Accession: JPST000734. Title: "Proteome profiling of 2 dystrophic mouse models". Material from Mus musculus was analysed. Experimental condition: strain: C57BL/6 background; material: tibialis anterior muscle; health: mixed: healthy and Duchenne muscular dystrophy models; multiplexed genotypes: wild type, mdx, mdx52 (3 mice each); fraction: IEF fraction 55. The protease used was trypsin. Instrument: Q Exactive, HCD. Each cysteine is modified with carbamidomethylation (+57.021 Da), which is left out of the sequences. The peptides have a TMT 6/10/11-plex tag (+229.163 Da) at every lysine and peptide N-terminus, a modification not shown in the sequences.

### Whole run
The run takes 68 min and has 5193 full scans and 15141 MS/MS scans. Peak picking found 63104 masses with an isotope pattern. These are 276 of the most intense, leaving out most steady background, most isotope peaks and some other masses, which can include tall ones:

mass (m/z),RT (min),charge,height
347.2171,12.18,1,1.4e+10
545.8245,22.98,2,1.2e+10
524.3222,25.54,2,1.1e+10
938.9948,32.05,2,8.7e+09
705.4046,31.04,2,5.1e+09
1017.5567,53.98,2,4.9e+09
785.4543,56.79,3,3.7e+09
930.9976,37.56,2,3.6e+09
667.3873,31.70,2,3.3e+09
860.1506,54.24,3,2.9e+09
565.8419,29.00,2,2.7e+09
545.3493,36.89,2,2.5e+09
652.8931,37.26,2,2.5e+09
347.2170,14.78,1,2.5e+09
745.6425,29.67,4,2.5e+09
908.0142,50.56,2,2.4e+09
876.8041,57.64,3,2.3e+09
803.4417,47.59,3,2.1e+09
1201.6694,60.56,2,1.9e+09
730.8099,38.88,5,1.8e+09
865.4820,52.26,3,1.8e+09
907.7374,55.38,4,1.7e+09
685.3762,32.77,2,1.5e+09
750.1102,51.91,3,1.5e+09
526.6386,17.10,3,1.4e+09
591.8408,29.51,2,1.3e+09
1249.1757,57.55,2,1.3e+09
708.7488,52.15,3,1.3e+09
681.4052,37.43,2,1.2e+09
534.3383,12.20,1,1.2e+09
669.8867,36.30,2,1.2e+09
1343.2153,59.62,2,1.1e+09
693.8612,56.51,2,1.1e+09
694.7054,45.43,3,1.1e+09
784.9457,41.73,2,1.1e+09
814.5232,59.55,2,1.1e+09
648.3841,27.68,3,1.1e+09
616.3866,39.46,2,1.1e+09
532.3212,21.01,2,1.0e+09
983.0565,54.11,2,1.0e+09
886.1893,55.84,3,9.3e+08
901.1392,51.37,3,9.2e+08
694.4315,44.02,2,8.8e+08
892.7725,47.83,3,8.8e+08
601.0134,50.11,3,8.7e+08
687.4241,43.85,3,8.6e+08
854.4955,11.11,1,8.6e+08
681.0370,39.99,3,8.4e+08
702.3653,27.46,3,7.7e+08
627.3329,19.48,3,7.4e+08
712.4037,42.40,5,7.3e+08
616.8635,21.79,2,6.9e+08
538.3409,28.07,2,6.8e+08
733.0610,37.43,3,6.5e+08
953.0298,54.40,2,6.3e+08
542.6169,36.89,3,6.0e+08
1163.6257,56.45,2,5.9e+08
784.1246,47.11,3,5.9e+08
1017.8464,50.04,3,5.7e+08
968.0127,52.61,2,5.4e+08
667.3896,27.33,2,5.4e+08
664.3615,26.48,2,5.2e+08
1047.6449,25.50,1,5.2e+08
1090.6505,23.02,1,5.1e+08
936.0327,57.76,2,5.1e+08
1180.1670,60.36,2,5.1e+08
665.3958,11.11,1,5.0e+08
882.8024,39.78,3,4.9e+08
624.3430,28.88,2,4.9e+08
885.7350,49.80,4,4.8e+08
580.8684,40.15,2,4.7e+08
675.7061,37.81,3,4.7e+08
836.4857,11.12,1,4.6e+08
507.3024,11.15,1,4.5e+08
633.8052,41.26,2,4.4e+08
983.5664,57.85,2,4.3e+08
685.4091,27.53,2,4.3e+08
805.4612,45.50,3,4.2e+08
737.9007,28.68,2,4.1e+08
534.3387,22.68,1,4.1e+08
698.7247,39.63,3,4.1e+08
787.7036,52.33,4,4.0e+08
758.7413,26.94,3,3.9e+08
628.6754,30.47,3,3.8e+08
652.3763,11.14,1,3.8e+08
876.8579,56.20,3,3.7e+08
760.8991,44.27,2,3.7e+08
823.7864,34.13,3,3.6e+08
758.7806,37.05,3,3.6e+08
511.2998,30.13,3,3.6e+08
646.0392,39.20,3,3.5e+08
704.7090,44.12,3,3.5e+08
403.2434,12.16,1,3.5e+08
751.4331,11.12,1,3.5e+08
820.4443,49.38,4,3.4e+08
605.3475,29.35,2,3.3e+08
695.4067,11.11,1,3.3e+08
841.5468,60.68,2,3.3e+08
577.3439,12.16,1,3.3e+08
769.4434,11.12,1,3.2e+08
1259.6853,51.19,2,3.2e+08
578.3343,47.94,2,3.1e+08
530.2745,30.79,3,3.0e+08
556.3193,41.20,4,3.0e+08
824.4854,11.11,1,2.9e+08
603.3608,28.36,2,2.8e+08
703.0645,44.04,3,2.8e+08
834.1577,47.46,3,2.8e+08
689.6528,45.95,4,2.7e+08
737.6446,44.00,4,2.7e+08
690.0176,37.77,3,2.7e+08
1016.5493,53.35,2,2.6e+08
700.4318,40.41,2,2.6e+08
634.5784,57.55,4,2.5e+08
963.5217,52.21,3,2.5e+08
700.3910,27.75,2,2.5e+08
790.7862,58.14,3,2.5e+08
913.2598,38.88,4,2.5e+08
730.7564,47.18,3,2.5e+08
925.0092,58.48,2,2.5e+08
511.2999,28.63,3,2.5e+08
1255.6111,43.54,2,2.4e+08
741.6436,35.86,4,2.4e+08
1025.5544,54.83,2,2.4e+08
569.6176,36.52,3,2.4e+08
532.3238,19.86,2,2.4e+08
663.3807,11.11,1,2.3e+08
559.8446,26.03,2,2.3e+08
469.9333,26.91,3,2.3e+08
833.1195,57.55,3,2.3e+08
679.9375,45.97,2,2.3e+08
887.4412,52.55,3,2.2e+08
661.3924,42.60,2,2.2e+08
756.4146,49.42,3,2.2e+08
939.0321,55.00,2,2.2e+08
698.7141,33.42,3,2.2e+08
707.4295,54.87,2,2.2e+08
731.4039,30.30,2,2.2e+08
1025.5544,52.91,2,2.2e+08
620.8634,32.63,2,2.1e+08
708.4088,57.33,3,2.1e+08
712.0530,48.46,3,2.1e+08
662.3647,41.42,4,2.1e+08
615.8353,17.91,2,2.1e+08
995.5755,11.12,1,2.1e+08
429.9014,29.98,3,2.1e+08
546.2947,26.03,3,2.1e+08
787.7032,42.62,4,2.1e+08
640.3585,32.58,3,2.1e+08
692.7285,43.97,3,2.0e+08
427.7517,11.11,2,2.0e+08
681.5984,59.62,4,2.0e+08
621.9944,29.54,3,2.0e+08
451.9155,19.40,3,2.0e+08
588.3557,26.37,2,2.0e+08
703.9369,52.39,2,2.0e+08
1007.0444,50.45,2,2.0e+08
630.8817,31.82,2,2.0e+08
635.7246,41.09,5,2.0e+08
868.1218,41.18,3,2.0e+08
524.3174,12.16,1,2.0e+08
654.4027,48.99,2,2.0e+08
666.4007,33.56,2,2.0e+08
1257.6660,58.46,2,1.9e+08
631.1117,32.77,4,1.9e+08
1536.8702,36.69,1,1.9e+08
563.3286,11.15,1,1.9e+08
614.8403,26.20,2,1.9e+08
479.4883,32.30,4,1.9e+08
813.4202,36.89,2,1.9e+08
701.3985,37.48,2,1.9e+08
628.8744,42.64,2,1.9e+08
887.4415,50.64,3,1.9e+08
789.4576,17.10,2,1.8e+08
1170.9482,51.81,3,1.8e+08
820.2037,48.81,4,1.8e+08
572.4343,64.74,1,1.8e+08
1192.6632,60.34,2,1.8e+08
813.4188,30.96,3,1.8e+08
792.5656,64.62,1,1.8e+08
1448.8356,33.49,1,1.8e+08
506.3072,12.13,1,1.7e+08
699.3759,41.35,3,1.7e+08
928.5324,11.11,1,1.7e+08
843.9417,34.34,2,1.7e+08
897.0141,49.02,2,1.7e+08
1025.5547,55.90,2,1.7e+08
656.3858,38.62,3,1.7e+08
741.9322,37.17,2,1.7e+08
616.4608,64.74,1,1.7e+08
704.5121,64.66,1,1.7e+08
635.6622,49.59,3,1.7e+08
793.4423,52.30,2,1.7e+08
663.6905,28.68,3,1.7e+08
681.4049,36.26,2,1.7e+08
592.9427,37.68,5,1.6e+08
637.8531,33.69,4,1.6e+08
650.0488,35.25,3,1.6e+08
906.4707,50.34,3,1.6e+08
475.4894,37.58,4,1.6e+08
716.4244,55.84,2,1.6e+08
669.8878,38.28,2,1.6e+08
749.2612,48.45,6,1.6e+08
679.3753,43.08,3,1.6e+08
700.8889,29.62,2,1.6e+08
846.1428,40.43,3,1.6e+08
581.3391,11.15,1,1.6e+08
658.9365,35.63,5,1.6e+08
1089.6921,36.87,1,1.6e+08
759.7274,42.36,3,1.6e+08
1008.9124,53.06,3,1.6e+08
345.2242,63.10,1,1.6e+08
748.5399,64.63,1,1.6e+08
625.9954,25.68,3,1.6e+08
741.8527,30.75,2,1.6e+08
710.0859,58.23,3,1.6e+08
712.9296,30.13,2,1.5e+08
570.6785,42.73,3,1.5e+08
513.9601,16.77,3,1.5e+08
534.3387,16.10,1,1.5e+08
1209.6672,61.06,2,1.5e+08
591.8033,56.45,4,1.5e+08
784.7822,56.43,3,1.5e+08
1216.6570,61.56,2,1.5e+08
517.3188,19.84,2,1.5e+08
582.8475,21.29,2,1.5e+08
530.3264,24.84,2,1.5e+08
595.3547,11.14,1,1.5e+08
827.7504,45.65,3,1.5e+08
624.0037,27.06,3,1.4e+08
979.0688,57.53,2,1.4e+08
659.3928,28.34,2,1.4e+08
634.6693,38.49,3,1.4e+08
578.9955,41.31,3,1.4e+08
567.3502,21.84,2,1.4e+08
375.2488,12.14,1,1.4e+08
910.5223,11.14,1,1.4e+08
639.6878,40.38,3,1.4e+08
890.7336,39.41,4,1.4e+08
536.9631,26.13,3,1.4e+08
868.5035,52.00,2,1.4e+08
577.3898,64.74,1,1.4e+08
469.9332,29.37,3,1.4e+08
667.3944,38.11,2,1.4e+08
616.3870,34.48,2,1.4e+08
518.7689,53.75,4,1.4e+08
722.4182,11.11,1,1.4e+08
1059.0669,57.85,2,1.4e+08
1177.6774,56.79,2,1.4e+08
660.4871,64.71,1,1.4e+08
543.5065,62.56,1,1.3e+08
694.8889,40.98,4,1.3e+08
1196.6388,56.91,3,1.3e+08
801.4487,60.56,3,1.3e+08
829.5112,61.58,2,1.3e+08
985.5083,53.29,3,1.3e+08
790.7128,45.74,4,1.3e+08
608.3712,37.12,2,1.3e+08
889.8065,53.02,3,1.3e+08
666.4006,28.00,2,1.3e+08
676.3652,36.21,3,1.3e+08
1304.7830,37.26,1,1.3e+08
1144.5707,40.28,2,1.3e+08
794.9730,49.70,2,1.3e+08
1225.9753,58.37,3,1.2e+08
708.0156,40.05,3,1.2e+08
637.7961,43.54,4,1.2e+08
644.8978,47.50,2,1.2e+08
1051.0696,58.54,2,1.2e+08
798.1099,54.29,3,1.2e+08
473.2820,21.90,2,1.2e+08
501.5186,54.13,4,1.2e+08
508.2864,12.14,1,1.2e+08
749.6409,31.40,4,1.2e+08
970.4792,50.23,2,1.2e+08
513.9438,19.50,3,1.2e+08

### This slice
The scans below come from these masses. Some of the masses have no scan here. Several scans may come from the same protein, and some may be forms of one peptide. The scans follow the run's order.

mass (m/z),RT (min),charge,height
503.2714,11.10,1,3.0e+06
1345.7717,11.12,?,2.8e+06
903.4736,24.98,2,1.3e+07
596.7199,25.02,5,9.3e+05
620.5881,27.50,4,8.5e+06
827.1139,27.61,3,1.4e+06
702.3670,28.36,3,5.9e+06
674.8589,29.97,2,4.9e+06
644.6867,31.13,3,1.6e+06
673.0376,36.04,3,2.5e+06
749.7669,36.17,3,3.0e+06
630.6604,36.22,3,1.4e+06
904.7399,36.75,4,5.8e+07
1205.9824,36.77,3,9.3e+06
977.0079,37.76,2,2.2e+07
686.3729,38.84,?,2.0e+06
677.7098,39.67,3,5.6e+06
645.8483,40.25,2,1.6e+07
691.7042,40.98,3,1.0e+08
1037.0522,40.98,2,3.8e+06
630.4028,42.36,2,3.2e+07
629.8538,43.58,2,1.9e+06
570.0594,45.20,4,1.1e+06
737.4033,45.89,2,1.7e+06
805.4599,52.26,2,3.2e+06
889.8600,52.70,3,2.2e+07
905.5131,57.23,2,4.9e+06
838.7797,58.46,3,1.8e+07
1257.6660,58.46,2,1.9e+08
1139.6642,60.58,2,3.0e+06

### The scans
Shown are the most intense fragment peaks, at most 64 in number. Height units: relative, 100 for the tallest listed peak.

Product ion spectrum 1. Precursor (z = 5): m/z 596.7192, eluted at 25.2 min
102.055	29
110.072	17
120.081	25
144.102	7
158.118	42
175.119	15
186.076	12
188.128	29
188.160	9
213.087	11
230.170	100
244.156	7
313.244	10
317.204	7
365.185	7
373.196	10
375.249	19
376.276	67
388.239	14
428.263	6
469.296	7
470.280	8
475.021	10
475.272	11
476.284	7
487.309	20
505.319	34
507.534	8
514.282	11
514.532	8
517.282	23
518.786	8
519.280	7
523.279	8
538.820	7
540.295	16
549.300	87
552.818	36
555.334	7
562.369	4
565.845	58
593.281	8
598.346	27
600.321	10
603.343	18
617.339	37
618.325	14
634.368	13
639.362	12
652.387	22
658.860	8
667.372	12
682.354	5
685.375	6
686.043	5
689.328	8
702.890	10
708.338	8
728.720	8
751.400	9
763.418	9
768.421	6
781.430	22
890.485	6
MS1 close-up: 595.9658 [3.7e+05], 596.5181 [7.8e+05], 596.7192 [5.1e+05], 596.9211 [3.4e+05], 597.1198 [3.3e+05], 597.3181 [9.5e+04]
Labelled peaks: 102.06: immonium E | 120.08: immonium F | 230.17: whole tag | 244.16: y2-H2O++ | 317.20: b1+ | 376.28: y1+ | 388.24: b2+ | 487.31: y2-H2O+ | 505.32: y2+ | 517.28: b3+ | 552.82: b6++ | 600.32: b4-H2O+ | 617.34: b7++ | 618.33: b4+ | 634.37: y6++ | 652.39: y3+ | 763.42: y4-H2O+ | 781.43: y4+
Top candidate: SAETEKEM(+15.99)ANM(+15.99)KEEFEK (prob. 0.90)
Protein: Myosin-1 (Myh1, Q5SX40)

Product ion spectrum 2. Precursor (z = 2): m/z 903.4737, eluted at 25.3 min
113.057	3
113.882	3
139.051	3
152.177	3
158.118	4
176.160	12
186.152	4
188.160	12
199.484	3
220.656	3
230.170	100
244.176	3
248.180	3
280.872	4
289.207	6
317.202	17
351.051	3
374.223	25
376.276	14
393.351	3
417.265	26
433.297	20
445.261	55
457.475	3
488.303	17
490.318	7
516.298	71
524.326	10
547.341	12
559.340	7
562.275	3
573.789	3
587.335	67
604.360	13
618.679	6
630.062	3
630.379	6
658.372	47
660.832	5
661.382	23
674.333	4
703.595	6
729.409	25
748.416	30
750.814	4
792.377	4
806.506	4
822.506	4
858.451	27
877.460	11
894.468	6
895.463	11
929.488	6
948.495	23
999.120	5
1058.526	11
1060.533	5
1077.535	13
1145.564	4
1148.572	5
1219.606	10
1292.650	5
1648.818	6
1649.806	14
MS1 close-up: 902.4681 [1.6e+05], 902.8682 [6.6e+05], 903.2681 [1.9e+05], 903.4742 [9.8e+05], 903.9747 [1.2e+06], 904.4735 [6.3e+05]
Labelled peaks: 230.17: whole tag | 289.21: a1+ | 317.20: b1+ | 374.22: b2+ | 376.28: y1+ | 417.27: a3+ | 433.30: y2+ | 445.26: b3+ | 488.30: a4+ | 490.32: y3+ | 516.30: b4+ | 547.34: y4+ | 559.34: a5+ | 587.34: b5+ | 604.36: y5+ | 630.38: a6+ | 658.37: b6+ | 661.38: y6+ | 729.41: b7+ | 748.42: y7+ | 858.45: b8+ | 877.46: y8+ | 894.47: p-H2O++ | 929.49: b9+ | 948.50: y9+ | 1058.53: b10+ | 1077.54: y10+ | 1145.56: b11+ | 1148.57: y11+ | 1219.61: y12+
Top candidate: SGAAAAAEAESGGGGGK (prob. 0.99)
Protein: Myosin-1 (Myh1, Q5SX40)

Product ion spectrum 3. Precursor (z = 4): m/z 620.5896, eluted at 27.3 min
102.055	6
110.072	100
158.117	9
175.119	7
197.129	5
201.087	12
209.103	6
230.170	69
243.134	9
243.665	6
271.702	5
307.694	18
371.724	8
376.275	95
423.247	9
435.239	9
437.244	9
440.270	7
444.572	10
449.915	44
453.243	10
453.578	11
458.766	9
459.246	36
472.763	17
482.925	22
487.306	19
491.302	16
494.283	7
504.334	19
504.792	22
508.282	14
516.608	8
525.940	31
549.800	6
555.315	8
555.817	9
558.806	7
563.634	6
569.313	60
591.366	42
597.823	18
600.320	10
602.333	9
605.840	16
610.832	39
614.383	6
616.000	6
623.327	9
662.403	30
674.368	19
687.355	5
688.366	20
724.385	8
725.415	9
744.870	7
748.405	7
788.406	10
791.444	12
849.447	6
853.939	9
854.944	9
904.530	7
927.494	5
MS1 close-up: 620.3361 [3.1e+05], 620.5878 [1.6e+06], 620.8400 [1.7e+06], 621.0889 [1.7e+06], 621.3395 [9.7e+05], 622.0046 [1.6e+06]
Labelled peaks: 102.06: immonium E | 110.07: immonium H | 201.09: internal AE | 209.10: internal HA | 230.17: whole tag | 243.13: internal EL | 376.28: y1+ | 440.27: b3++ | 459.25: b7+++ | 482.93: b8+++ | 487.31: y2-NH3+ | 504.33: y2+ | 504.79: b4++ | 508.28: y7-H2O++ | 525.94: b9+++ | 563.63: b10+++ | 569.31: b5++ | 591.37: y3+ | 610.83: b6-H2O++ | 662.40: y4+ | 688.37: b7++ | 788.41: b9++ | 791.44: y5+ | 904.53: y6+
Top candidate: Q(+0.98)KYEETHAELEASQK (prob. 0.98)
Protein: Myosin-1 (Myh1, Q5SX40) (or a close relative)

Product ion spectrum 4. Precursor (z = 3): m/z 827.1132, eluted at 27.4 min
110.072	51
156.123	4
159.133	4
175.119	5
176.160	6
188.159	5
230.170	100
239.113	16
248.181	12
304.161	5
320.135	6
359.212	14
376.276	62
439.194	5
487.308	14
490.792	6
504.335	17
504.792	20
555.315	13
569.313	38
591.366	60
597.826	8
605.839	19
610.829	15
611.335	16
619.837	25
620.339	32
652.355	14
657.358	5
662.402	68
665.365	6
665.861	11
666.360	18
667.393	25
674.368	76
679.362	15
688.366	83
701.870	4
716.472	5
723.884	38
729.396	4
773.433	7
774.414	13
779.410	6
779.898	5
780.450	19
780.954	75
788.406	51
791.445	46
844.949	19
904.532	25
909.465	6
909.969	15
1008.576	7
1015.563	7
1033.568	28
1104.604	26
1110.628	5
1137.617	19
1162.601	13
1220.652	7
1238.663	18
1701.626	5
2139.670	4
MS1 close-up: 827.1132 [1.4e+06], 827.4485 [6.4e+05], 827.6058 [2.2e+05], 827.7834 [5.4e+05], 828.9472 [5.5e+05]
Same neutral mass as scan 3, in a different charge state and at about the same time. Shared peaks include that scan's b7++, b9++, y1+, y2+, y3+, y4+, y5+ and y6+.
Labelled peaks: 110.07: immonium H | 230.17: whole tag | 239.11: internal TH | 359.21: b1+ | 376.28: y1+ | 439.19: internal ETHA | 487.31: y2-NH3+ | 504.34: y2+ | 504.79: b4++ | 569.31: b5++ | 591.37: y3+ | 610.83: b6-H2O++ | 611.34: b6-H2O++ iso1 | 619.84: b6++ | 620.34: b6++ iso1 | 662.40: y4+ | 679.36: b7-H2O++ | 688.37: b7++ | 716.47: b2+ | 723.88: b8++ | 773.43: y5-H2O+ | 774.41: y5-NH3+ | 779.41: internal KYEE | 779.90: b9-NH3++ | 788.41: b9++ | 791.45: y5+ | 844.95: b10++ | 904.53: y6+ | 909.47: b11++ | 1008.58: b4+ | 1015.56: y7-H2O+ | 1033.57: y7+ | 1104.60: y8+ | 1137.62: b5+ | 1220.65: b6-H2O+ | 1238.66: b6+
Top candidate: Q(+0.98)KYEETHAELEASQK (prob. 0.99)
Protein: Myosin-1 (Myh1, Q5SX40) (or a close relative)

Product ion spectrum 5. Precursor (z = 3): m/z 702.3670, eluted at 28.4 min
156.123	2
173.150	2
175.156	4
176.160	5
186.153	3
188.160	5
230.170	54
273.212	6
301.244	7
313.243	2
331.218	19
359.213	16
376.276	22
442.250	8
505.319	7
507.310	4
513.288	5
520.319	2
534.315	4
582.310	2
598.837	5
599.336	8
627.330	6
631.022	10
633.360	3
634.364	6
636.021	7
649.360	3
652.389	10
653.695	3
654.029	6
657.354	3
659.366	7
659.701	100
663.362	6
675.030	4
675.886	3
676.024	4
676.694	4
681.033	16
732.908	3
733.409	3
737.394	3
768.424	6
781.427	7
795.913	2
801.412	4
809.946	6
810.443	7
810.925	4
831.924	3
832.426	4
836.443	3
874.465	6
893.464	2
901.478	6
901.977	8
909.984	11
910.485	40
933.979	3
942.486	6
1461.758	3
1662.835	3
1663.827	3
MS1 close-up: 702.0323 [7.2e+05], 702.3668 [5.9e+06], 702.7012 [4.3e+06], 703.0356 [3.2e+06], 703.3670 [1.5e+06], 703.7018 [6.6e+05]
Against scan 1, this peptide measures about 874.48 Da lighter. Recurring here: scan 1's y1+, y2+, y3+, y4+ and y6++.
Labelled peaks: 230.17: whole tag | 331.22: a1+ | 359.21: b1+ | 376.28: y1+ | 442.25: b2-CH4SO+ | 505.32: y2+ | 513.29: b3-CH4SO+ | 627.33: b4-CH4SO+ | 634.36: y6++ | 652.39: y3+ | 681.03: p-CH4SO+++ | 781.43: y4+ | 910.49: y5+
Top candidate: EM(+15.99)ANM(+15.99)KEEFEK (prob. 0.99)
Protein: Myosin-1 (Myh1, Q5SX40)

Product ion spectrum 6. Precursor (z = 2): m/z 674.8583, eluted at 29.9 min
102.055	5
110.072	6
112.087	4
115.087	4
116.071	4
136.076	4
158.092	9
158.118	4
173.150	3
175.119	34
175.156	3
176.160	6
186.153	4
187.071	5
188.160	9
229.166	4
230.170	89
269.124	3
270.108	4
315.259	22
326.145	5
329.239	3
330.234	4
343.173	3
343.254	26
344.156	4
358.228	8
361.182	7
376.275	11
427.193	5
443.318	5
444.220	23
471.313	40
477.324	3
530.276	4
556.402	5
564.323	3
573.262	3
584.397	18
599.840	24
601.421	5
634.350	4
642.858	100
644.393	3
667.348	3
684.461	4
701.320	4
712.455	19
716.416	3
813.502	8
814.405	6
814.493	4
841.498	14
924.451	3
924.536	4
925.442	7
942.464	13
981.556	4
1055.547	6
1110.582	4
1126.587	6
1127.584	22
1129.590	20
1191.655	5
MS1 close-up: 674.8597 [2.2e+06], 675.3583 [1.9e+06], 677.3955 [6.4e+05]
Labelled peaks: 102.06: immonium E | 112.09: immonium R-NH3 | 158.09: y1-NH3+ | 175.12: y1+ | 230.17: whole tag | 315.26: a1+ | 343.17: y3-H2O+ | 343.25: b1+ | 344.16: y3-NH3+ | 361.18: y3+ | 443.32: a2+ | 444.22: y4-CH4SO+ | 471.31: b2+ | 556.40: a3+ | 573.26: y5-CH4SO+ | 584.40: b3+ | 642.86: p-CH4SO++ | 684.46: a4+ | 701.32: y6-CH4SO+ | 712.46: b4+ | 813.50: a5+ | 814.41: y7-CH4SO+ | 841.50: b5+ | 924.54: b6-CH4SO+ | 942.46: y8-CH4SO+ | 981.56: b7-CH4SO+
Top candidate: IQLQEM(+15.99)GER (prob. 0.99)
Protein: Nesprin-1 (Syne1, Q6ZWR6)

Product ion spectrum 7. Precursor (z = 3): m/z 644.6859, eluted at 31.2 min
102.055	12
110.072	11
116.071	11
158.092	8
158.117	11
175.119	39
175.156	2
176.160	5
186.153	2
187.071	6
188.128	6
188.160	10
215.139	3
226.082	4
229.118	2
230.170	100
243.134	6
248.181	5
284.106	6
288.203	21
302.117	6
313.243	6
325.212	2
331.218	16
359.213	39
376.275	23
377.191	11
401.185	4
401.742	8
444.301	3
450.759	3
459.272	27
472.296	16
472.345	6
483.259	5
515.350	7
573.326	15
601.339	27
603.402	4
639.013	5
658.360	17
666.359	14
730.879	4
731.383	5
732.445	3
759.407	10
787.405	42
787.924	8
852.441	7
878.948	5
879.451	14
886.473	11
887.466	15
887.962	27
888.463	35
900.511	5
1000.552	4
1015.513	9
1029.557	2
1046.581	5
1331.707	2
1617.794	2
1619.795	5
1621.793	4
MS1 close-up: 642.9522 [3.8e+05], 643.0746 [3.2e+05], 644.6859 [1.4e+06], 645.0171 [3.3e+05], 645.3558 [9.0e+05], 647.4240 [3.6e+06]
Labelled peaks: 102.06: immonium E | 158.09: y1-NH3+ | 175.12: y1+ | 187.07: internal EG | 215.14: internal LE-CO | 229.12: internal EV | 230.17: whole tag | 243.13: internal LE | 331.22: a1+ | 359.21: b1+ | 444.30: a2+ | 450.76: y5-NH3++ | 459.27: y5++ | 472.30: b2+ | 515.35: y2-NH3+ | 573.33: y7++ | 601.34: b3+ | 639.01: p-NH3+++ | 658.36: b4+ | 666.36: y9++ | 730.88: y10++ | 731.38: y10++ iso1 | 759.41: a5+ | 787.41: b5+ | 886.47: b6+ | 900.51: y5-NH3+ | 1015.51: b7+ | 1029.56: y6-NH3+ | 1046.58: y6+ | 1331.71: y9+
Top candidate: ELEGEVENE(+14.02)QKR (prob. 0.85); something unlisted (prob. 0.15)
Protein: Myosin-1 (Myh1, Q5SX40) (or a close relative)

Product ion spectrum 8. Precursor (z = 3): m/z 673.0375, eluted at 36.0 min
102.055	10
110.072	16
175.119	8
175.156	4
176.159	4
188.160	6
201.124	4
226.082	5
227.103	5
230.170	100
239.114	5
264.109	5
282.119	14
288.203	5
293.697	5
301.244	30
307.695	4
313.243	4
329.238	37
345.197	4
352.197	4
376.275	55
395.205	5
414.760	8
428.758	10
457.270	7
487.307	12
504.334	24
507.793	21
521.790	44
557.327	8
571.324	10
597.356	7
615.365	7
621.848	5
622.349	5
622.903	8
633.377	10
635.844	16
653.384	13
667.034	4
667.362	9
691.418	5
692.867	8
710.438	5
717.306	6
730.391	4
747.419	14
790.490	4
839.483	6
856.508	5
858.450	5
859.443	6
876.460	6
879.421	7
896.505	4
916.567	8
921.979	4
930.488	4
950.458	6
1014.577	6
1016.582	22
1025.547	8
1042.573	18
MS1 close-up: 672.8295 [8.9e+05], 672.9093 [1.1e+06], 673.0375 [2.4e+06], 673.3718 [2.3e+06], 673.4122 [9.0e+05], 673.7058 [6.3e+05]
Labelled peaks: 102.06: immonium E | 230.17: whole tag | 301.24: a1+ | 307.70: b3++ | 329.24: b1+ | 376.28: y1+ | 428.76: b5++ | 457.27: b6++ | 487.31: y2-NH3+ | 504.33: y2+ | 521.79: b7++ | 571.32: b8++ | 597.36: b3-NH3+ | 615.37: y3-H2O+ | 633.38: y3+ | 635.84: b9++ | 667.03: p-H2O+++ | 667.36: p-NH3+++ | 692.87: b10++ | 710.44: b4-NH3+ | 730.39: y4-NH3+ | 747.42: y4+ | 839.48: b5-NH3+ | 856.51: b5+ | 858.45: y5-H2O+ | 859.44: y5-NH3+ | 876.46: y5+ | 896.51: b6-NH3+ | 1014.58: a7+ | 1025.55: b7-NH3+ | 1042.57: b7+
Top candidate: VRELEGEVENEQK (prob. 0.99)
Protein: Myosin-1 (Myh1, Q5SX40) (or a close relative)

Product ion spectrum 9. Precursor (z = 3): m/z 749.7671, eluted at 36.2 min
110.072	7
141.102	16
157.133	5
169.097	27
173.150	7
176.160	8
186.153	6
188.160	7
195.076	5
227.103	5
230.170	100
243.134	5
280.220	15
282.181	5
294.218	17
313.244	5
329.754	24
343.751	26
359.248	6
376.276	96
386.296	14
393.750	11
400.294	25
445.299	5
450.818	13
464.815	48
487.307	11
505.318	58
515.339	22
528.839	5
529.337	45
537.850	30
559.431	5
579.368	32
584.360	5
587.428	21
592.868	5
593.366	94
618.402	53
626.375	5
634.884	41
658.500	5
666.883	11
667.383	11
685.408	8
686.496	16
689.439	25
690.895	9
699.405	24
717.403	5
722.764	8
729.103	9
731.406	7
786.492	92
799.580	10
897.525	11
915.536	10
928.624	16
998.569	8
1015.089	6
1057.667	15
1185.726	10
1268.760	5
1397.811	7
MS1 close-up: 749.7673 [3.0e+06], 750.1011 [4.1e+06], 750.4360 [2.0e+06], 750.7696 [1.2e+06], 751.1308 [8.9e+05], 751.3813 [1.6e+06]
Labelled peaks: 141.10: internal PA-CO | 169.10: internal PA | 227.10: internal EP | 230.17: whole tag | 243.13: internal IE | 282.18: internal PAL | 294.22: b1++ | 343.75: b2++ | 359.25: y1-NH3+ | 376.28: y1+ | 393.75: y5++ | 400.29: b3++ | 464.82: b4++ | 487.31: y2-H2O+ | 505.32: y2+ | 529.34: b5++ | 559.43: a1+ | 584.36: b6-H2O++ | 587.43: b1+ | 593.37: b6++ | 618.40: y3+ | 658.50: a2+ | 666.88: b7++ | 667.38: b7++ iso1 | 686.50: b2+ | 689.44: y4+ | 731.41: b8++ | 786.49: y5+ | 799.58: b3+ | 897.53: y6-H2O+ | 915.54: y6+ | 928.62: b4+ | 998.57: y7-CH4SO+ | 1057.67: b5+ | 1185.73: b6+ | 1268.76: b7-CH4SO+ | 1397.81: b8-CH4SO+
Top candidate: KVIEEQM(+15.99)EPALEK (prob. 0.99)
Protein: Leucine-rich PPR motif-containing protein, mitochondrial (Lrpprc, Q6PB66)

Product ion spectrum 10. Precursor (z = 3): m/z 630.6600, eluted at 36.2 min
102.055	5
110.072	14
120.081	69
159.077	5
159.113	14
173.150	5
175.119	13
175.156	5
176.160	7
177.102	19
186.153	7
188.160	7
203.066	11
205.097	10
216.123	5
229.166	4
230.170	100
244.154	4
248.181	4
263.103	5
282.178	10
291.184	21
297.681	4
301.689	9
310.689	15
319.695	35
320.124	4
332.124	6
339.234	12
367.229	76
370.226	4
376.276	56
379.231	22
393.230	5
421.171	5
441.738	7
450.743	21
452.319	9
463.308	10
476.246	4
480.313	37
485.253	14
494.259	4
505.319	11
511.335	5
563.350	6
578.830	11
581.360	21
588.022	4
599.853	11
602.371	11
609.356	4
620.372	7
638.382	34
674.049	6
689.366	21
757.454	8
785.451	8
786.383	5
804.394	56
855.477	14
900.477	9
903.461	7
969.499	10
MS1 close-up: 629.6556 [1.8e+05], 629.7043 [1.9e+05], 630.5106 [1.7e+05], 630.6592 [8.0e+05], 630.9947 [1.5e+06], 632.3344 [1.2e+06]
Labelled peaks: 102.06: immonium E | 110.07: immonium H | 120.08: immonium F | 159.08: internal TG | 177.10: internal GF-CO | 203.07: internal DS | 205.10: internal GF | 230.17: whole tag | 263.10: internal FD | 282.18: b3-H2O++ | 291.18: b3++ | 310.69: b4-H2O++ | 319.70: b4++ | 320.12: internal GFD | 339.23: a1+ | 367.23: b1+ | 376.28: y1+ | 393.23: b5++ | 421.17: internal TGFD | 441.74: b6-H2O++ | 450.74: b6++ | 452.32: a2+ | 463.31: y2+ | 480.31: b2+ | 485.25: b7-H2O++ | 494.26: b7++ | 563.35: b3-H2O+ | 581.36: b3+ | 620.37: b4-H2O+ | 638.38: b4+ | 689.37: y4+ | 757.45: a5+ | 785.45: b5+ | 786.38: y5-H2O+ | 804.39: y5+ | 900.48: b6+ | 903.46: y6+ | 969.50: b7-H2O+
Top candidate: HITGFDSVDD(-18.01)ESK (prob. 0.75); HITGFDSVDDE(-18.01)SK (prob. 0.10); something unlisted (prob. 0.15)
The site of the modification is ambiguous.
Protein: AMP deaminase 1 (Ampd1, Q3V1D3)

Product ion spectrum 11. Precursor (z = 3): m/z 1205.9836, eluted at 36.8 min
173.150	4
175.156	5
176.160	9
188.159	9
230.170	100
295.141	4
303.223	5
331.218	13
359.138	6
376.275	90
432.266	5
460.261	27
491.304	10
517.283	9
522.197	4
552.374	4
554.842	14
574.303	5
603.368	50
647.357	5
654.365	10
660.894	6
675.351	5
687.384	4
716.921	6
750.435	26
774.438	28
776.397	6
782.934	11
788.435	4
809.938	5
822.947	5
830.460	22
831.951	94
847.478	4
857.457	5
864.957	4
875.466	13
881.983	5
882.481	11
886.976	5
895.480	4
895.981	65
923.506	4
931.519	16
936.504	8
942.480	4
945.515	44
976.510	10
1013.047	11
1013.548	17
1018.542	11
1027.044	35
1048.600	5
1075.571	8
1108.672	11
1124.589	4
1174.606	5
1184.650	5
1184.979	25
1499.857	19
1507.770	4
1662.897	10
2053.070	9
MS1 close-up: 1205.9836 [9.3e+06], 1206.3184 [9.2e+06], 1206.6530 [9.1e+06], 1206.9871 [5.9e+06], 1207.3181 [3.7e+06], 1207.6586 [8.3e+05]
Labelled peaks: 230.17: whole tag | 303.22: a1+ | 331.22: b1+ | 359.14: internal PM(+15.99)N | 376.28: y1+ | 432.27: a2+ | 460.26: b2+ | 491.30: y2+ | 517.28: b3+ | 552.37: internal PPK | 554.84: y5++ | 574.30: b4+ | 603.37: y6++ | 647.36: a5+ | 654.37: y3+ | 675.35: b5+ | 687.38: internal VKDD | 716.92: b10++ | 774.44: b11++ | 776.40: b6+ | 822.95: b12-H2O++ | 830.46: internal PPKYD | 831.95: b12++ | 847.48: a7+ | 857.46: b7-H2O+ | 875.47: b7+ | 886.98: b13-H2O++ | 895.98: b13++ | 936.50: b14-H2O++ | 945.52: b14++ | 976.51: b8+ | 1018.54: b15-NH3++ | 1027.04: b15++ | 1108.67: y5+ | 1184.65: p-CH4SO+++ | 1499.86: y9-CH4SO+ | 1662.90: b12+ | 2053.07: b15+
Top candidate: TEGGTTVTVKDDQVYPM(+15.99)NPPKYDK (prob. 0.99)
Protein: Myosin-1 (Myh1, Q5SX40)

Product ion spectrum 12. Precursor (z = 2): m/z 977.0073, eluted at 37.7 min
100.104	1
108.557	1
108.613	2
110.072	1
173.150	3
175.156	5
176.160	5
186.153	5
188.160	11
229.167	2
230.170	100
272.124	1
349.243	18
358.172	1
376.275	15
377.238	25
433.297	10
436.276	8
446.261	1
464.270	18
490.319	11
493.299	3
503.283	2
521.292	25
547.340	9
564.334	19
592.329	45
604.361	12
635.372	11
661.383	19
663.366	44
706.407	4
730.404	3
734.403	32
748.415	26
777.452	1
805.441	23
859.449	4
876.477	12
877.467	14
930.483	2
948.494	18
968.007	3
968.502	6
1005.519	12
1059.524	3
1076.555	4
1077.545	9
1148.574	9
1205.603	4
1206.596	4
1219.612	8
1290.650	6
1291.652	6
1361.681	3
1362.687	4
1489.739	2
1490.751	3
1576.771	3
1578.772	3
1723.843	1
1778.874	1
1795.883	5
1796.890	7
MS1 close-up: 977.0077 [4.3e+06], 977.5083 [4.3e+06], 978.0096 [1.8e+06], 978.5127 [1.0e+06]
Relative to scan 2, the neutral mass is about 147.07 Da heavier. The peaks in common include that scan's y4+, y5+, y6+, y7+, y9+, y10+, y11+ and y12+. Moved by the same mass: that scan's b1+ to 464.27 (b2+ here), b2+ to 521.29 (b3+ here), b3+ to 592.33 (b4+ here), b4+ to 663.37 (b5+ here), b5+ to 734.40 (b6+ here).
Labelled peaks: 230.17: whole tag | 272.12: internal AAE | 349.24: a1+ | 376.28: y1+ | 377.24: b1+ | 433.30: y2+ | 436.28: a2+ | 446.26: b2-H2O+ | 464.27: b2+ | 490.32: y3+ | 493.30: a3+ | 503.28: b3-H2O+ | 521.29: b3+ | 547.34: y4+ | 564.33: a4+ | 592.33: b4+ | 604.36: y5+ | 635.37: a5+ | 661.38: y6+ | 663.37: b5+ | 706.41: a6+ | 730.40: y7-H2O+ | 734.40: b6+ | 748.42: y7+ | 805.44: b7+ | 859.45: y8-H2O+ | 876.48: b8+ | 930.48: y9-H2O+ | 948.49: y9+ | 968.01: p-H2O++ | 968.50: p-NH3++ | 1005.52: b9+ | 1059.52: y10-H2O+ | 1076.56: b10+ | 1077.55: y10+ | 1148.57: y11+ | 1205.60: b11+ | 1219.61: y12+ | 1290.65: y13+ | 1291.65: y13+ iso1 | 1361.68: y14+ | 1362.69: y14+ iso1 | 1489.74: y16+ | 1490.75: y16+ iso1 | 1576.77: y17+
Top candidate: FSGAAAAAEAESGGGGGK (prob. 0.99)
Protein: Myosin-1 (Myh1, Q5SX40)

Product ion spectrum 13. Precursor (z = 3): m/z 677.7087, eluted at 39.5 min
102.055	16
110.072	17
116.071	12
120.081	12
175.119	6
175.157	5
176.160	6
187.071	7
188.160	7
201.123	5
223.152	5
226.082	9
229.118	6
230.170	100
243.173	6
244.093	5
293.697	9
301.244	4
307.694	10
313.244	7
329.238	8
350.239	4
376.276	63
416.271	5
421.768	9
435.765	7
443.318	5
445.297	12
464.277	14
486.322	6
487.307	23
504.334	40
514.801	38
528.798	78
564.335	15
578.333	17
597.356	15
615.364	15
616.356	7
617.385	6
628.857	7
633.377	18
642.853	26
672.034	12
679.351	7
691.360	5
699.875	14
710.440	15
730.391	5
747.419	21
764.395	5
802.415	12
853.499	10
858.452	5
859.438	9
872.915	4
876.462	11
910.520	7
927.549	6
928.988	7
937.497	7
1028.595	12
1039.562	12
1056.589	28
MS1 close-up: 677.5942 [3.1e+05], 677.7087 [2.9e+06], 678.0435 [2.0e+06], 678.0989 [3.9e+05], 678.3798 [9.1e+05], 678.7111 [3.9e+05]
Against scan 8, the neutral mass is about 14.01 Da heavier. Shared peaks include scan 8's b1+, b3++, y1+, y2+, y3+, y4+ and y5+. Moved by the same mass, divided by the ion's charge: that scan's b5++ to 435.77, b6++ to 464.28, b7+ to 1056.59, b7++ to 528.80, b8++ to 578.33.
Labelled peaks: 102.06: immonium E | 187.07: internal GE | 201.12: internal EV-CO | 226.08: internal EN-H2O | 229.12: internal EV | 230.17: whole tag | 243.17: b2++ | 244.09: internal EN | 301.24: a1+ | 307.69: b3++ | 329.24: b1+ | 376.28: y1+ | 435.77: b5++ | 464.28: b6++ | 486.32: y2-H2O+ | 487.31: y2-NH3+ | 504.33: y2+ | 528.80: b7++ | 578.33: b8++ | 597.36: b3-NH3+ | 615.36: y3-H2O+ | 616.36: y3-NH3+ | 633.38: y3+ | 642.85: b9++ | 672.03: p-NH3+++ | 691.36: b10-NH3++ | 699.88: b10++ | 710.44: b4-NH3+ | 730.39: y4-NH3+ | 747.42: y4+ | 764.40: b11++ | 853.50: b5-NH3+ | 858.45: y5-H2O+ | 859.44: y5-NH3+ | 876.46: y5+ | 910.52: b6-NH3+ | 927.55: b6+ | 1028.60: a7+ | 1039.56: b7-NH3+ | 1056.59: b7+
Top candidate: VRELE(+14.02)GEVENEQK (prob. 0.90)
Protein: Myosin-1 (Myh1, Q5SX40) (or a close relative)

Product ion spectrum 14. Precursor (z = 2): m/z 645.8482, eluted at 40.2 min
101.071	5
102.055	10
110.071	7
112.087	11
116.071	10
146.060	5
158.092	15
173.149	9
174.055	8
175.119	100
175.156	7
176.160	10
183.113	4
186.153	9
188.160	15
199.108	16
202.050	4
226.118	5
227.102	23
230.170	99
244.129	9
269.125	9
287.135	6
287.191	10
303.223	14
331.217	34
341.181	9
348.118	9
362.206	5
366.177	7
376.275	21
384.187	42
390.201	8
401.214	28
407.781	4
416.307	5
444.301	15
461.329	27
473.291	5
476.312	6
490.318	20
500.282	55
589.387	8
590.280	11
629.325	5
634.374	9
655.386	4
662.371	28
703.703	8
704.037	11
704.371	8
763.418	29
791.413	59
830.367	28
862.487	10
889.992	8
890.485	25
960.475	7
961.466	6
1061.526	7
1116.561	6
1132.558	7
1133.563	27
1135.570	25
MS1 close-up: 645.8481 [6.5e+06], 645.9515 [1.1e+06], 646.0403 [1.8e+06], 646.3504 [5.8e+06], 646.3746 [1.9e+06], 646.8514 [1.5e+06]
Labelled peaks: 102.06: immonium E | 112.09: immonium R-NH3 | 158.09: y1-NH3+ | 175.12: y1+ | 199.11: internal PE-CO | 227.10: internal PE | 230.17: whole tag | 287.14: y2-NH3+ | 303.22: a1+ | 331.22: b1+ | 348.12: internal W(+31.99)E | 384.19: y3-NH3+ | 401.21: y3+ | 416.31: a2+ | 444.30: b2+ | 500.28: y4+ | 629.33: y5+ | 634.37: a3+ | 662.37: b3+ | 763.42: a4+ | 791.41: b4+ | 830.37: y6-NH3+ | 862.49: a5+ | 890.49: b5+ | 960.48: y7+
Top candidate: TIW(+31.99)EVPER (prob. 0.90)
Protein: Mitogen-activated protein kinase 14 (Mapk14, P47811)

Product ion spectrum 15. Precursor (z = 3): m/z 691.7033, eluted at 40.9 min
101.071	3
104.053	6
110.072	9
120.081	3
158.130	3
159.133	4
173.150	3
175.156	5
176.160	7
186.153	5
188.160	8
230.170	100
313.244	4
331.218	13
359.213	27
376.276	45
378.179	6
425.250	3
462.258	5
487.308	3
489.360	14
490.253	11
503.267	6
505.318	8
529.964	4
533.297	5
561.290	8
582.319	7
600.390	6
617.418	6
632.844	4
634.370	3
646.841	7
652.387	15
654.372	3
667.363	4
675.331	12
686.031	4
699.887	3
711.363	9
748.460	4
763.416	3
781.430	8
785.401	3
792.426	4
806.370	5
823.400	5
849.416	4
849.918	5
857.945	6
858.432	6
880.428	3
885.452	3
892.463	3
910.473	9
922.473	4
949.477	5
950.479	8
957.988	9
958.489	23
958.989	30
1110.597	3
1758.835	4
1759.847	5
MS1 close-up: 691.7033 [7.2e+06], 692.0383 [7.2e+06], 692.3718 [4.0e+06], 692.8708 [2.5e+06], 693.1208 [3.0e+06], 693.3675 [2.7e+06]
Relative to scan 5, this peptide measures about 31.99 Da lighter. Shared peaks include scan 5's b1+, y1+, y2+, y3+, y4+, y5+ and y6++.
Labelled peaks: 104.05: immonium M | 120.08: immonium F | 230.17: whole tag | 331.22: a1+ | 359.21: b1+ | 376.28: y1+ | 462.26: a2+ | 487.31: y2-H2O+ | 490.25: b2+ | 505.32: y2+ | 533.30: a3+ | 561.29: b3+ | 582.32: b6++ | 634.37: y6++ | 646.84: b7++ | 652.39: y3+ | 675.33: b4+ | 686.03: p-NH3+++ | 699.89: y7++ | 711.36: b8++ | 763.42: y4-H2O+ | 781.43: y4+ | 792.43: y9++ | 806.37: b5+ | 849.42: b10++ | 849.92: b10++ iso1 | 857.95: y10++ | 892.46: y5-H2O+ | 910.47: y5+
Top candidate: EMANMKEEFEK (prob. 0.99)
Protein: Myosin-1 (Myh1, Q5SX40)

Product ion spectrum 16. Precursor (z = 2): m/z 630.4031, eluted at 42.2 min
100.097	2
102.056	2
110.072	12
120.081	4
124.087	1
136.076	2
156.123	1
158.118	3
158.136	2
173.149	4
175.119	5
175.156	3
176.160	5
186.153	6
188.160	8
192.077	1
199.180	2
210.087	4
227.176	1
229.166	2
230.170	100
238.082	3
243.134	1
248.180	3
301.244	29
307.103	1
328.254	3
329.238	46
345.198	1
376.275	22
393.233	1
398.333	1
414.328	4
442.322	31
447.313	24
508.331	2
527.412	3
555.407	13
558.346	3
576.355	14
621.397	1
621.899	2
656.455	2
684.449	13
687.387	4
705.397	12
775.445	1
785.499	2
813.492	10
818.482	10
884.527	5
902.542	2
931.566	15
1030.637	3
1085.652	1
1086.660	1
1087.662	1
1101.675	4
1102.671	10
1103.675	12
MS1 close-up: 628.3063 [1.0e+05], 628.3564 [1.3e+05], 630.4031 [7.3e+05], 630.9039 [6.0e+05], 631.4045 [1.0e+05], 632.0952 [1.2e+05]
Labelled peaks: 102.06: immonium E | 199.18: internal LL-CO | 227.18: internal LL | 230.17: whole tag | 243.13: internal LE | 301.24: a1+ | 329.24: b1+ | 376.28: y1+ | 414.33: a2+ | 442.32: b2+ | 447.31: y2+ | 527.41: a3+ | 555.41: b3+ | 558.35: y3-H2O+ | 576.36: y3+ | 621.40: p-H2O++ | 621.90: p-H2O++ iso1 | 656.46: a4+ | 684.45: b4+ | 687.39: y4-H2O+ | 705.40: y4+ | 785.50: a5+ | 813.49: b5+ | 818.48: y5+ | 884.53: b6+ | 931.57: y6+
Top candidate: VLLEEAK (prob. 0.99)
Protein: Cysteine--tRNA ligase, cytoplasmic (Cars1, Q9ER72)

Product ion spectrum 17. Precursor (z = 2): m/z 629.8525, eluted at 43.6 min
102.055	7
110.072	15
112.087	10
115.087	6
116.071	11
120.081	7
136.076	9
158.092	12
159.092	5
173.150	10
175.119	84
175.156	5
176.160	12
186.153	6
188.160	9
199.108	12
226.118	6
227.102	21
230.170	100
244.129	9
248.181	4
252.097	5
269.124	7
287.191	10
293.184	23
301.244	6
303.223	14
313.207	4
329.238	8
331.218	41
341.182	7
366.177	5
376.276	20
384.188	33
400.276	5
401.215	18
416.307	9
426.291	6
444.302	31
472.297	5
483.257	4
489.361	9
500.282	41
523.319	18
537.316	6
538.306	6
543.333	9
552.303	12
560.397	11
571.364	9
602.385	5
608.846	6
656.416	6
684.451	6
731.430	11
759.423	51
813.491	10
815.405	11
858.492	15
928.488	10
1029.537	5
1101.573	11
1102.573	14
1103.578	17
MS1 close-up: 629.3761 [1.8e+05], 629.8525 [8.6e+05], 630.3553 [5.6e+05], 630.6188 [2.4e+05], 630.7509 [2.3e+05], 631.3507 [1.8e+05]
Compared with scan 14, this peptide measures about 31.99 Da lighter. The peaks in common include that scan's b1+, b2+, y1+, y3+ and y4+. Shifted by that mass: that scan's b4+ to 759.42, b5+ to 858.49, y7+ to 928.49.
Labelled peaks: 102.06: immonium E | 112.09: immonium R-NH3 | 158.09: y1-NH3+ | 159.09: immonium W | 175.12: y1+ | 199.11: internal PE-CO | 227.10: internal PE | 230.17: whole tag | 303.22: a1+ | 331.22: b1+ | 384.19: y3-NH3+ | 401.22: y3+ | 416.31: a2+ | 426.29: b2-H2O+ | 444.30: b2+ | 483.26: y4-NH3+ | 500.28: y4+ | 602.39: a3+ | 731.43: a4+ | 759.42: b4+ | 815.41: y6+ | 858.49: b5+ | 928.49: y7+
Top candidate: TIWEVPER (prob. 0.95)
Protein: Mitogen-activated protein kinase 14 (Mapk14, P47811)

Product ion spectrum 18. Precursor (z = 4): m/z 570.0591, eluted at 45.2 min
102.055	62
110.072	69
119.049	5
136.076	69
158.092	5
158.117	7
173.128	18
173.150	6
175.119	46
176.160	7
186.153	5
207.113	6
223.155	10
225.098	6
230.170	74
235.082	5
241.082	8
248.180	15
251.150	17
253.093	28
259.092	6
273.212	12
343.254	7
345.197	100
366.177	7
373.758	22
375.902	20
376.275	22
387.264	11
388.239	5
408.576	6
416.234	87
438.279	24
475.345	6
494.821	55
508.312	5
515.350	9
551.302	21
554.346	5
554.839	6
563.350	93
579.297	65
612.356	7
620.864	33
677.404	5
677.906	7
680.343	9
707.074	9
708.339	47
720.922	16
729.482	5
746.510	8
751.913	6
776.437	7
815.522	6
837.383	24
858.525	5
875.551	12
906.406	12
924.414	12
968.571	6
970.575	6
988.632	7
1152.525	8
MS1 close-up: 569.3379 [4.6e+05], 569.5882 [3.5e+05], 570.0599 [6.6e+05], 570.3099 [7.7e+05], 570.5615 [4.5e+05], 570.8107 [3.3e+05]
Labelled peaks: 102.06: immonium E | 110.07: immonium H | 136.08: immonium Y | 158.09: y1-NH3+ | 175.12: y1+ | 223.16: internal HL-CO | 225.10: internal DH-CO | 230.17: whole tag | 241.08: internal EE-H2O | 251.15: internal HL | 253.09: internal DH | 259.09: internal EE | 345.20: b1+ | 366.18: internal LDH | 373.76: y4++ | 375.90: y7+++ | 388.24: a2+ | 416.23: b2+ | 438.28: y5++ | 494.82: y6++ | 515.35: y2-NH3+ | 551.30: a3+ | 554.35: y7-H2O++ | 554.84: y7-NH3++ | 563.35: y7++ | 579.30: b3+ | 612.36: y8-NH3++ | 620.86: y8++ | 677.40: y9++ | 677.91: y9++ iso1 | 680.34: a4+ | 708.34: b4+ | 720.92: y10++ | 729.48: y4-NH3+ | 746.51: y4+ | 776.44: y11-H2O++ | 837.38: b5+ | 858.53: y5-NH3+ | 875.55: y5+ | 906.41: b6-H2O+ | 924.41: b6+ | 988.63: y6+ | 1152.53: b8+
Top candidate: N(+0.98)AYEESLDHLETLKR (prob. 0.99)
Protein: Myosin-1 (Myh1, Q5SX40)

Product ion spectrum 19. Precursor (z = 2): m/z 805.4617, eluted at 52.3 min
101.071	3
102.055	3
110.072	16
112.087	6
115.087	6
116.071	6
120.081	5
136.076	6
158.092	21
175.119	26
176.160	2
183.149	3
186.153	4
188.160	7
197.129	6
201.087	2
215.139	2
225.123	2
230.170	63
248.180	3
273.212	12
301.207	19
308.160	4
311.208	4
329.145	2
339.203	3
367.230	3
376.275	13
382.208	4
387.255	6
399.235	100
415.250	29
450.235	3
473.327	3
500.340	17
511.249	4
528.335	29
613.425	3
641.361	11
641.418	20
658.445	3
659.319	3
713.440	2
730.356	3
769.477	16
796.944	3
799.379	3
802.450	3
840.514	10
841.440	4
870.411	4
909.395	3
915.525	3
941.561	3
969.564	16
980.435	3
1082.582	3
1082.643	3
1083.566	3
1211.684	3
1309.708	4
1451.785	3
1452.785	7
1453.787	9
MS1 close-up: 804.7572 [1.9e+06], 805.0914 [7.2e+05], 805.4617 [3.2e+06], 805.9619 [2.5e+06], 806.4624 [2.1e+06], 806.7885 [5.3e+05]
Labelled peaks: 101.07: immonium Q | 102.06: immonium E | 112.09: immonium R-NH3 | 158.09: y1-NH3+ | 175.12: y1+ | 197.13: internal E(-18.01)L-CO | 201.09: internal AE | 225.12: internal E(-18.01)L | 230.17: whole tag | 273.21: a1+ | 301.21: b1+ | 329.15: internal QAE | 382.21: y3-NH3+ | 387.26: a2+ | 399.24: y3+ | 415.25: b2+ | 500.34: a3+ | 511.25: y4-NH3+ | 528.34: b3+ | 613.43: a4+ | 641.36: y5+ | 641.42: b4+ | 769.48: b5+ | 796.94: p-NH3++ | 840.51: b6+ | 841.44: y7+ | 941.56: a7+ | 969.56: b7+ | 1082.58: y9+ | 1082.64: b8+ | 1211.68: b9+ | 1309.71: y11+
Top candidate: ANLLQAEIEE(-18.01)LR (prob. 0.85); something unlisted (prob. 0.15)
Protein: Myosin-1 (Myh1, Q5SX40) (or a close relative)

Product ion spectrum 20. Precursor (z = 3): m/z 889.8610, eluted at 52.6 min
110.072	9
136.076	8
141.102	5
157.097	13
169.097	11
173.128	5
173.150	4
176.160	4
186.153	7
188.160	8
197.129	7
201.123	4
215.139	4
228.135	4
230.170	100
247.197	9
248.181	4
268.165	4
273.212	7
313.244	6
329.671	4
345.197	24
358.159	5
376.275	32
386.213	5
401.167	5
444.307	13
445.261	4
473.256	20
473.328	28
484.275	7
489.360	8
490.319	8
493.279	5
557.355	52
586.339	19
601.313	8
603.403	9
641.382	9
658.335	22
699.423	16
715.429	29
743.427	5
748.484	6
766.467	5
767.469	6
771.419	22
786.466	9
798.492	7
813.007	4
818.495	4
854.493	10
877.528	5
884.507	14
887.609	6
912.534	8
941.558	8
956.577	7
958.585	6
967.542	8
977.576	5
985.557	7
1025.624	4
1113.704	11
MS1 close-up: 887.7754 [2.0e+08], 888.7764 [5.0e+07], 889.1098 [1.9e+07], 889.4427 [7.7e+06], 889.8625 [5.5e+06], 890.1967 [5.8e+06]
Labelled peaks: 230.17: whole tag | 345.20: b1+ | 376.28: y1+ | 445.26: a2+ | 473.26: b2+ | 490.32: y2+ | 586.34: b3+ | 699.42: b4+ | 715.43: y4+ | 748.48: b9++ | 786.47: y5+ | 798.49: b5+ | 813.01: b10++ | 877.53: b11++ | 912.53: b6+ | 941.56: b12++ | 1025.62: b7+
Top candidate: DQLIVNLLKEEQAPQNK (prob. 0.99)
Protein: L-lactate dehydrogenase A chain (Ldha, P06151)

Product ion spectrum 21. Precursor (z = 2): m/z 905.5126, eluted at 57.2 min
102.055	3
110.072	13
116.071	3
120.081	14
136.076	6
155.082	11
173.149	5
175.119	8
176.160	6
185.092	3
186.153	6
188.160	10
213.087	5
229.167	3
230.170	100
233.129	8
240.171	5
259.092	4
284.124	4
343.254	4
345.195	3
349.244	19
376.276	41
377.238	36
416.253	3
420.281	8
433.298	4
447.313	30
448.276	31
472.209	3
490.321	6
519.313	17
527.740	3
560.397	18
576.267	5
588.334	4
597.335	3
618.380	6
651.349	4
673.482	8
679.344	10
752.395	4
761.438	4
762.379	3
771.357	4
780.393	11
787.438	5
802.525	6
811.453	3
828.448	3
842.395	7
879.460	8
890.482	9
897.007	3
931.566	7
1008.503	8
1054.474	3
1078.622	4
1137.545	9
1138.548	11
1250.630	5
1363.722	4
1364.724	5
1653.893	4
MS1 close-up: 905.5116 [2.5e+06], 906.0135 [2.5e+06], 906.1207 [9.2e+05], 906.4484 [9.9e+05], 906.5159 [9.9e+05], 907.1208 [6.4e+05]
Labelled peaks: 102.06: immonium E | 120.08: immonium F | 230.17: whole tag | 259.09: internal EE | 349.24: a1+ | 376.28: y1+ | 377.24: b1+ | 420.28: a2+ | 447.31: y2+ | 448.28: b2+ | 519.31: b3+ | 560.40: y3+ | 651.35: a4+ | 673.48: y4+ | 679.34: b4+ | 752.40: a5+ | 762.38: b5-H2O+ | 780.39: b5+ | 802.53: y5+ | 879.46: b6+ | 897.01: p-NH3++ | 931.57: y6+ | 1008.50: b7+ | 1137.55: b8+ | 1138.55: b8+ iso1 | 1250.63: b9+ | 1363.72: b10+ | 1364.72: b10+ iso1
Top candidate: FAACTVEEILAK (prob. 0.99)
Protein: 182 kDa tankyrase-1-binding protein (Tnks1bp1, P58871)

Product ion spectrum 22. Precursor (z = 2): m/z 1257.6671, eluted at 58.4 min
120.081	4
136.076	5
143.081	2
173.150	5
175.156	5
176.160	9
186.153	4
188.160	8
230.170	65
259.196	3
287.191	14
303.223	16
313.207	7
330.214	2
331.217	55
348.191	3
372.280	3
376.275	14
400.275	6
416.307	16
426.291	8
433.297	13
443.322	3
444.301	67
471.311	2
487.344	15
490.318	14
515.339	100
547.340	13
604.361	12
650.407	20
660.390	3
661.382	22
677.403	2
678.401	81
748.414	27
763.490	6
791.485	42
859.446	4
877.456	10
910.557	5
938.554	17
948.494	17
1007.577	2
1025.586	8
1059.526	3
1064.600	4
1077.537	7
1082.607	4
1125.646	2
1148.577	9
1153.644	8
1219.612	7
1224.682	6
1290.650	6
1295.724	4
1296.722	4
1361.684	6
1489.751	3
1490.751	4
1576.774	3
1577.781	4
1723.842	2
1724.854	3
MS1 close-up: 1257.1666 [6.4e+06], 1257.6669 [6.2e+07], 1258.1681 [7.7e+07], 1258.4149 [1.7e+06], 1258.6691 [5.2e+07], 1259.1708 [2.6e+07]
Relative to scan 12, the neutral mass is about 561.32 Da heavier. Shared peaks include scan 12's y9+, y10+, y11+, y12+, y13+, y14+, y16+ and y17+. Moved by the same mass: that scan's b1+ to 938.55 (b6+ here), b2+ to 1025.59 (b7+ here), b3+ to 1082.61 (b8+ here), b4+ to 1153.64 (b9+ here), b5+ to 1224.68 (b10+ here).
Labelled peaks: 120.08: immonium F | 136.08: immonium Y | 143.08: internal AA | 230.17: whole tag | 303.22: a1+ | 331.22: b1+ | 348.19: internal LAY | 376.28: y1+ | 416.31: a2+ | 426.29: b2-H2O+ | 433.30: y2+ | 444.30: b2+ | 487.34: a3+ | 490.32: y3+ | 515.34: b3+ | 547.34: y4+ | 604.36: y5+ | 650.41: a4+ | 660.39: b4-H2O+ | 661.38: y6+ | 678.40: b4+ | 748.41: y7+ | 763.49: a5+ | 791.49: b5+ | 859.45: y8-H2O+ | 877.46: y8+ | 910.56: a6+ | 938.55: b6+ | 948.49: y9+ | 1007.58: b7-H2O+ | 1025.59: b7+ | 1059.53: y10-H2O+ | 1064.60: b8-H2O+ | 1077.54: y10+ | 1082.61: b8+ | 1125.65: a9+ | 1148.58: y11+ | 1153.64: b9+ | 1219.61: y12+ | 1224.68: b10+ | 1290.65: y13+ | 1295.72: b11+ | 1296.72: b11+ iso1 | 1361.68: y14+ | 1489.75: y16+ | 1490.75: y16+ iso1 | 1576.77: y17+ | 1577.78: y17+ iso1 | 1723.84: y18+ | 1724.85: y18+ iso1
Top candidate: TLAYLFSGAAAAAEAESGGGGGK (prob. 0.99)
Protein: Myosin-1 (Myh1, Q5SX40)

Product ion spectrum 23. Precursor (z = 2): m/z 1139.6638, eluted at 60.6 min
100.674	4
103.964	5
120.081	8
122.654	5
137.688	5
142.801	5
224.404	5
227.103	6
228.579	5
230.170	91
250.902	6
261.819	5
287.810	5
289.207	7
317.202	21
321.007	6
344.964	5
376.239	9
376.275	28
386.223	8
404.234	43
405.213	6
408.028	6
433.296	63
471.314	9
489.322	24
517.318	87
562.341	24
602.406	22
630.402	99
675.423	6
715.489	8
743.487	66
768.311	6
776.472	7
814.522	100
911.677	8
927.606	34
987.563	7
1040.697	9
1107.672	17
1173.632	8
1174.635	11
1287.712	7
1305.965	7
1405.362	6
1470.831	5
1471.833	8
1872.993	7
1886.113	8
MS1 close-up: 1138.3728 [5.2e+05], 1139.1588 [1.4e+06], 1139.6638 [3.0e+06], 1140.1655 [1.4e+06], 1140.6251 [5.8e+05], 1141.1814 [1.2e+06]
Labelled peaks: 230.17: whole tag | 289.21: a1+ | 317.20: b1+ | 376.24: a2+ | 376.28: y1+ | 386.22: b2-H2O+ | 404.23: b2+ | 433.30: y2+ | 489.32: a3+ | 517.32: b3+ | 562.34: y3+ | 602.41: a4+ | 630.40: b4+ | 675.42: y4+ | 715.49: a5+ | 743.49: b5+ | 776.47: y5+ | 814.52: b6+ | 927.61: b7+ | 987.56: y7-CH4SO+ | 1040.70: b8+ | 1173.63: y9-CH4SO+ | 1174.64: y9-CH4SO+ iso1 | 1470.83: y12-CH4SO+ | 1471.83: y12-CH4SO+ iso1
Top candidate: SSLLLAILGEM(+15.99)QTLEGK selected as M+1 (prob. 0.99)
Protein: ATP-binding cassette sub-family C member 9 (Abcc9, P70170)

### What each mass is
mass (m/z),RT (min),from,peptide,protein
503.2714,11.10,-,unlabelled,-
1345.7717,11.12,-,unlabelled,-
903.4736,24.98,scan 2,SGAAAAAEAESGGGGGK,Myh1
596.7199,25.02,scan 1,SAETEKEM(+15.99)ANM(+15.99)KEEFEK,Myh1
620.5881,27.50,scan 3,Q(+0.98)KYEETHAELEASQK,Myh1 (or a close relative)
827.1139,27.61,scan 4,Q(+0.98)KYEETHAELEASQK,Myh1 (or a close relative)
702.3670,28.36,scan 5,EM(+15.99)ANM(+15.99)KEEFEK,Myh1
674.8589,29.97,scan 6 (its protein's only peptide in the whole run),IQLQEM(+15.99)GER,Syne1 (rests on one peptide)
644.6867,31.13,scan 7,ELEGEVENE(+14.02)QKR,Myh1 (or a close relative)
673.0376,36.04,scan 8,VRELEGEVENEQK,Myh1 (or a close relative)
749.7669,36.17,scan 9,KVIEEQM(+15.99)EPALEK,Lrpprc
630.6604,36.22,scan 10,HITGFDSVDD(-18.01)ESK (site uncertain),Ampd1
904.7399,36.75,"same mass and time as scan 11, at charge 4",TEGGTTVTVKDDQVYPM(+15.99)NPPKYDK,Myh1
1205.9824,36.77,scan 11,TEGGTTVTVKDDQVYPM(+15.99)NPPKYDK,Myh1
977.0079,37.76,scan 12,FSGAAAAAEAESGGGGGK,Myh1
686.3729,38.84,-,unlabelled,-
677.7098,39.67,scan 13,VRELE(+14.02)GEVENEQK,Myh1 (or a close relative)
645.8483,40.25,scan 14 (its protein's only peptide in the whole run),TIW(+31.99)EVPER,Mapk14 (rests on one peptide)
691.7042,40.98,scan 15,EMANMKEEFEK,Myh1
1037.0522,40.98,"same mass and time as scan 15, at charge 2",EMANMKEEFEK,Myh1
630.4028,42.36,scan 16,VLLEEAK,Cars1
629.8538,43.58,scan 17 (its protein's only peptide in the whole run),TIWEVPER,Mapk14 (rests on one peptide)
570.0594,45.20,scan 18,N(+0.98)AYEESLDHLETLKR,Myh1
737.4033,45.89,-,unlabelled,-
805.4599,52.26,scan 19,ANLLQAEIEE(-18.01)LR,Myh1 (or a close relative)
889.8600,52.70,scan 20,DQLIVNLLKEEQAPQNK,Ldha
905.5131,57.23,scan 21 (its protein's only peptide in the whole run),FAACTVEEILAK,Tnks1bp1 (rests on one peptide)
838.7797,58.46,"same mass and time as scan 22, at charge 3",TLAYLFSGAAAAAEAESGGGGGK,Myh1
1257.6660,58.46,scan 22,TLAYLFSGAAAAAEAESGGGGGK,Myh1
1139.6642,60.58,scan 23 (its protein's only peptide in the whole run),SSLLLAILGEM(+15.99)QTLEGK selected as M+1,Abcc9 (rests on one peptide)

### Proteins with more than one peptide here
- Scans 1, 2, 3, 4, 5, 7, 8, 11, 12, 13, 15, 18, 19 and 22: 11 peptides of Myosin-1 (Myh1, Q5SX40). These scans cover residues 64-87, 619-641, 849-865, 1465-1479, 1493-1507, 1685-1696 and 1826-1839 of its 1942 residues. 4 of the peptides could also come from a close relative.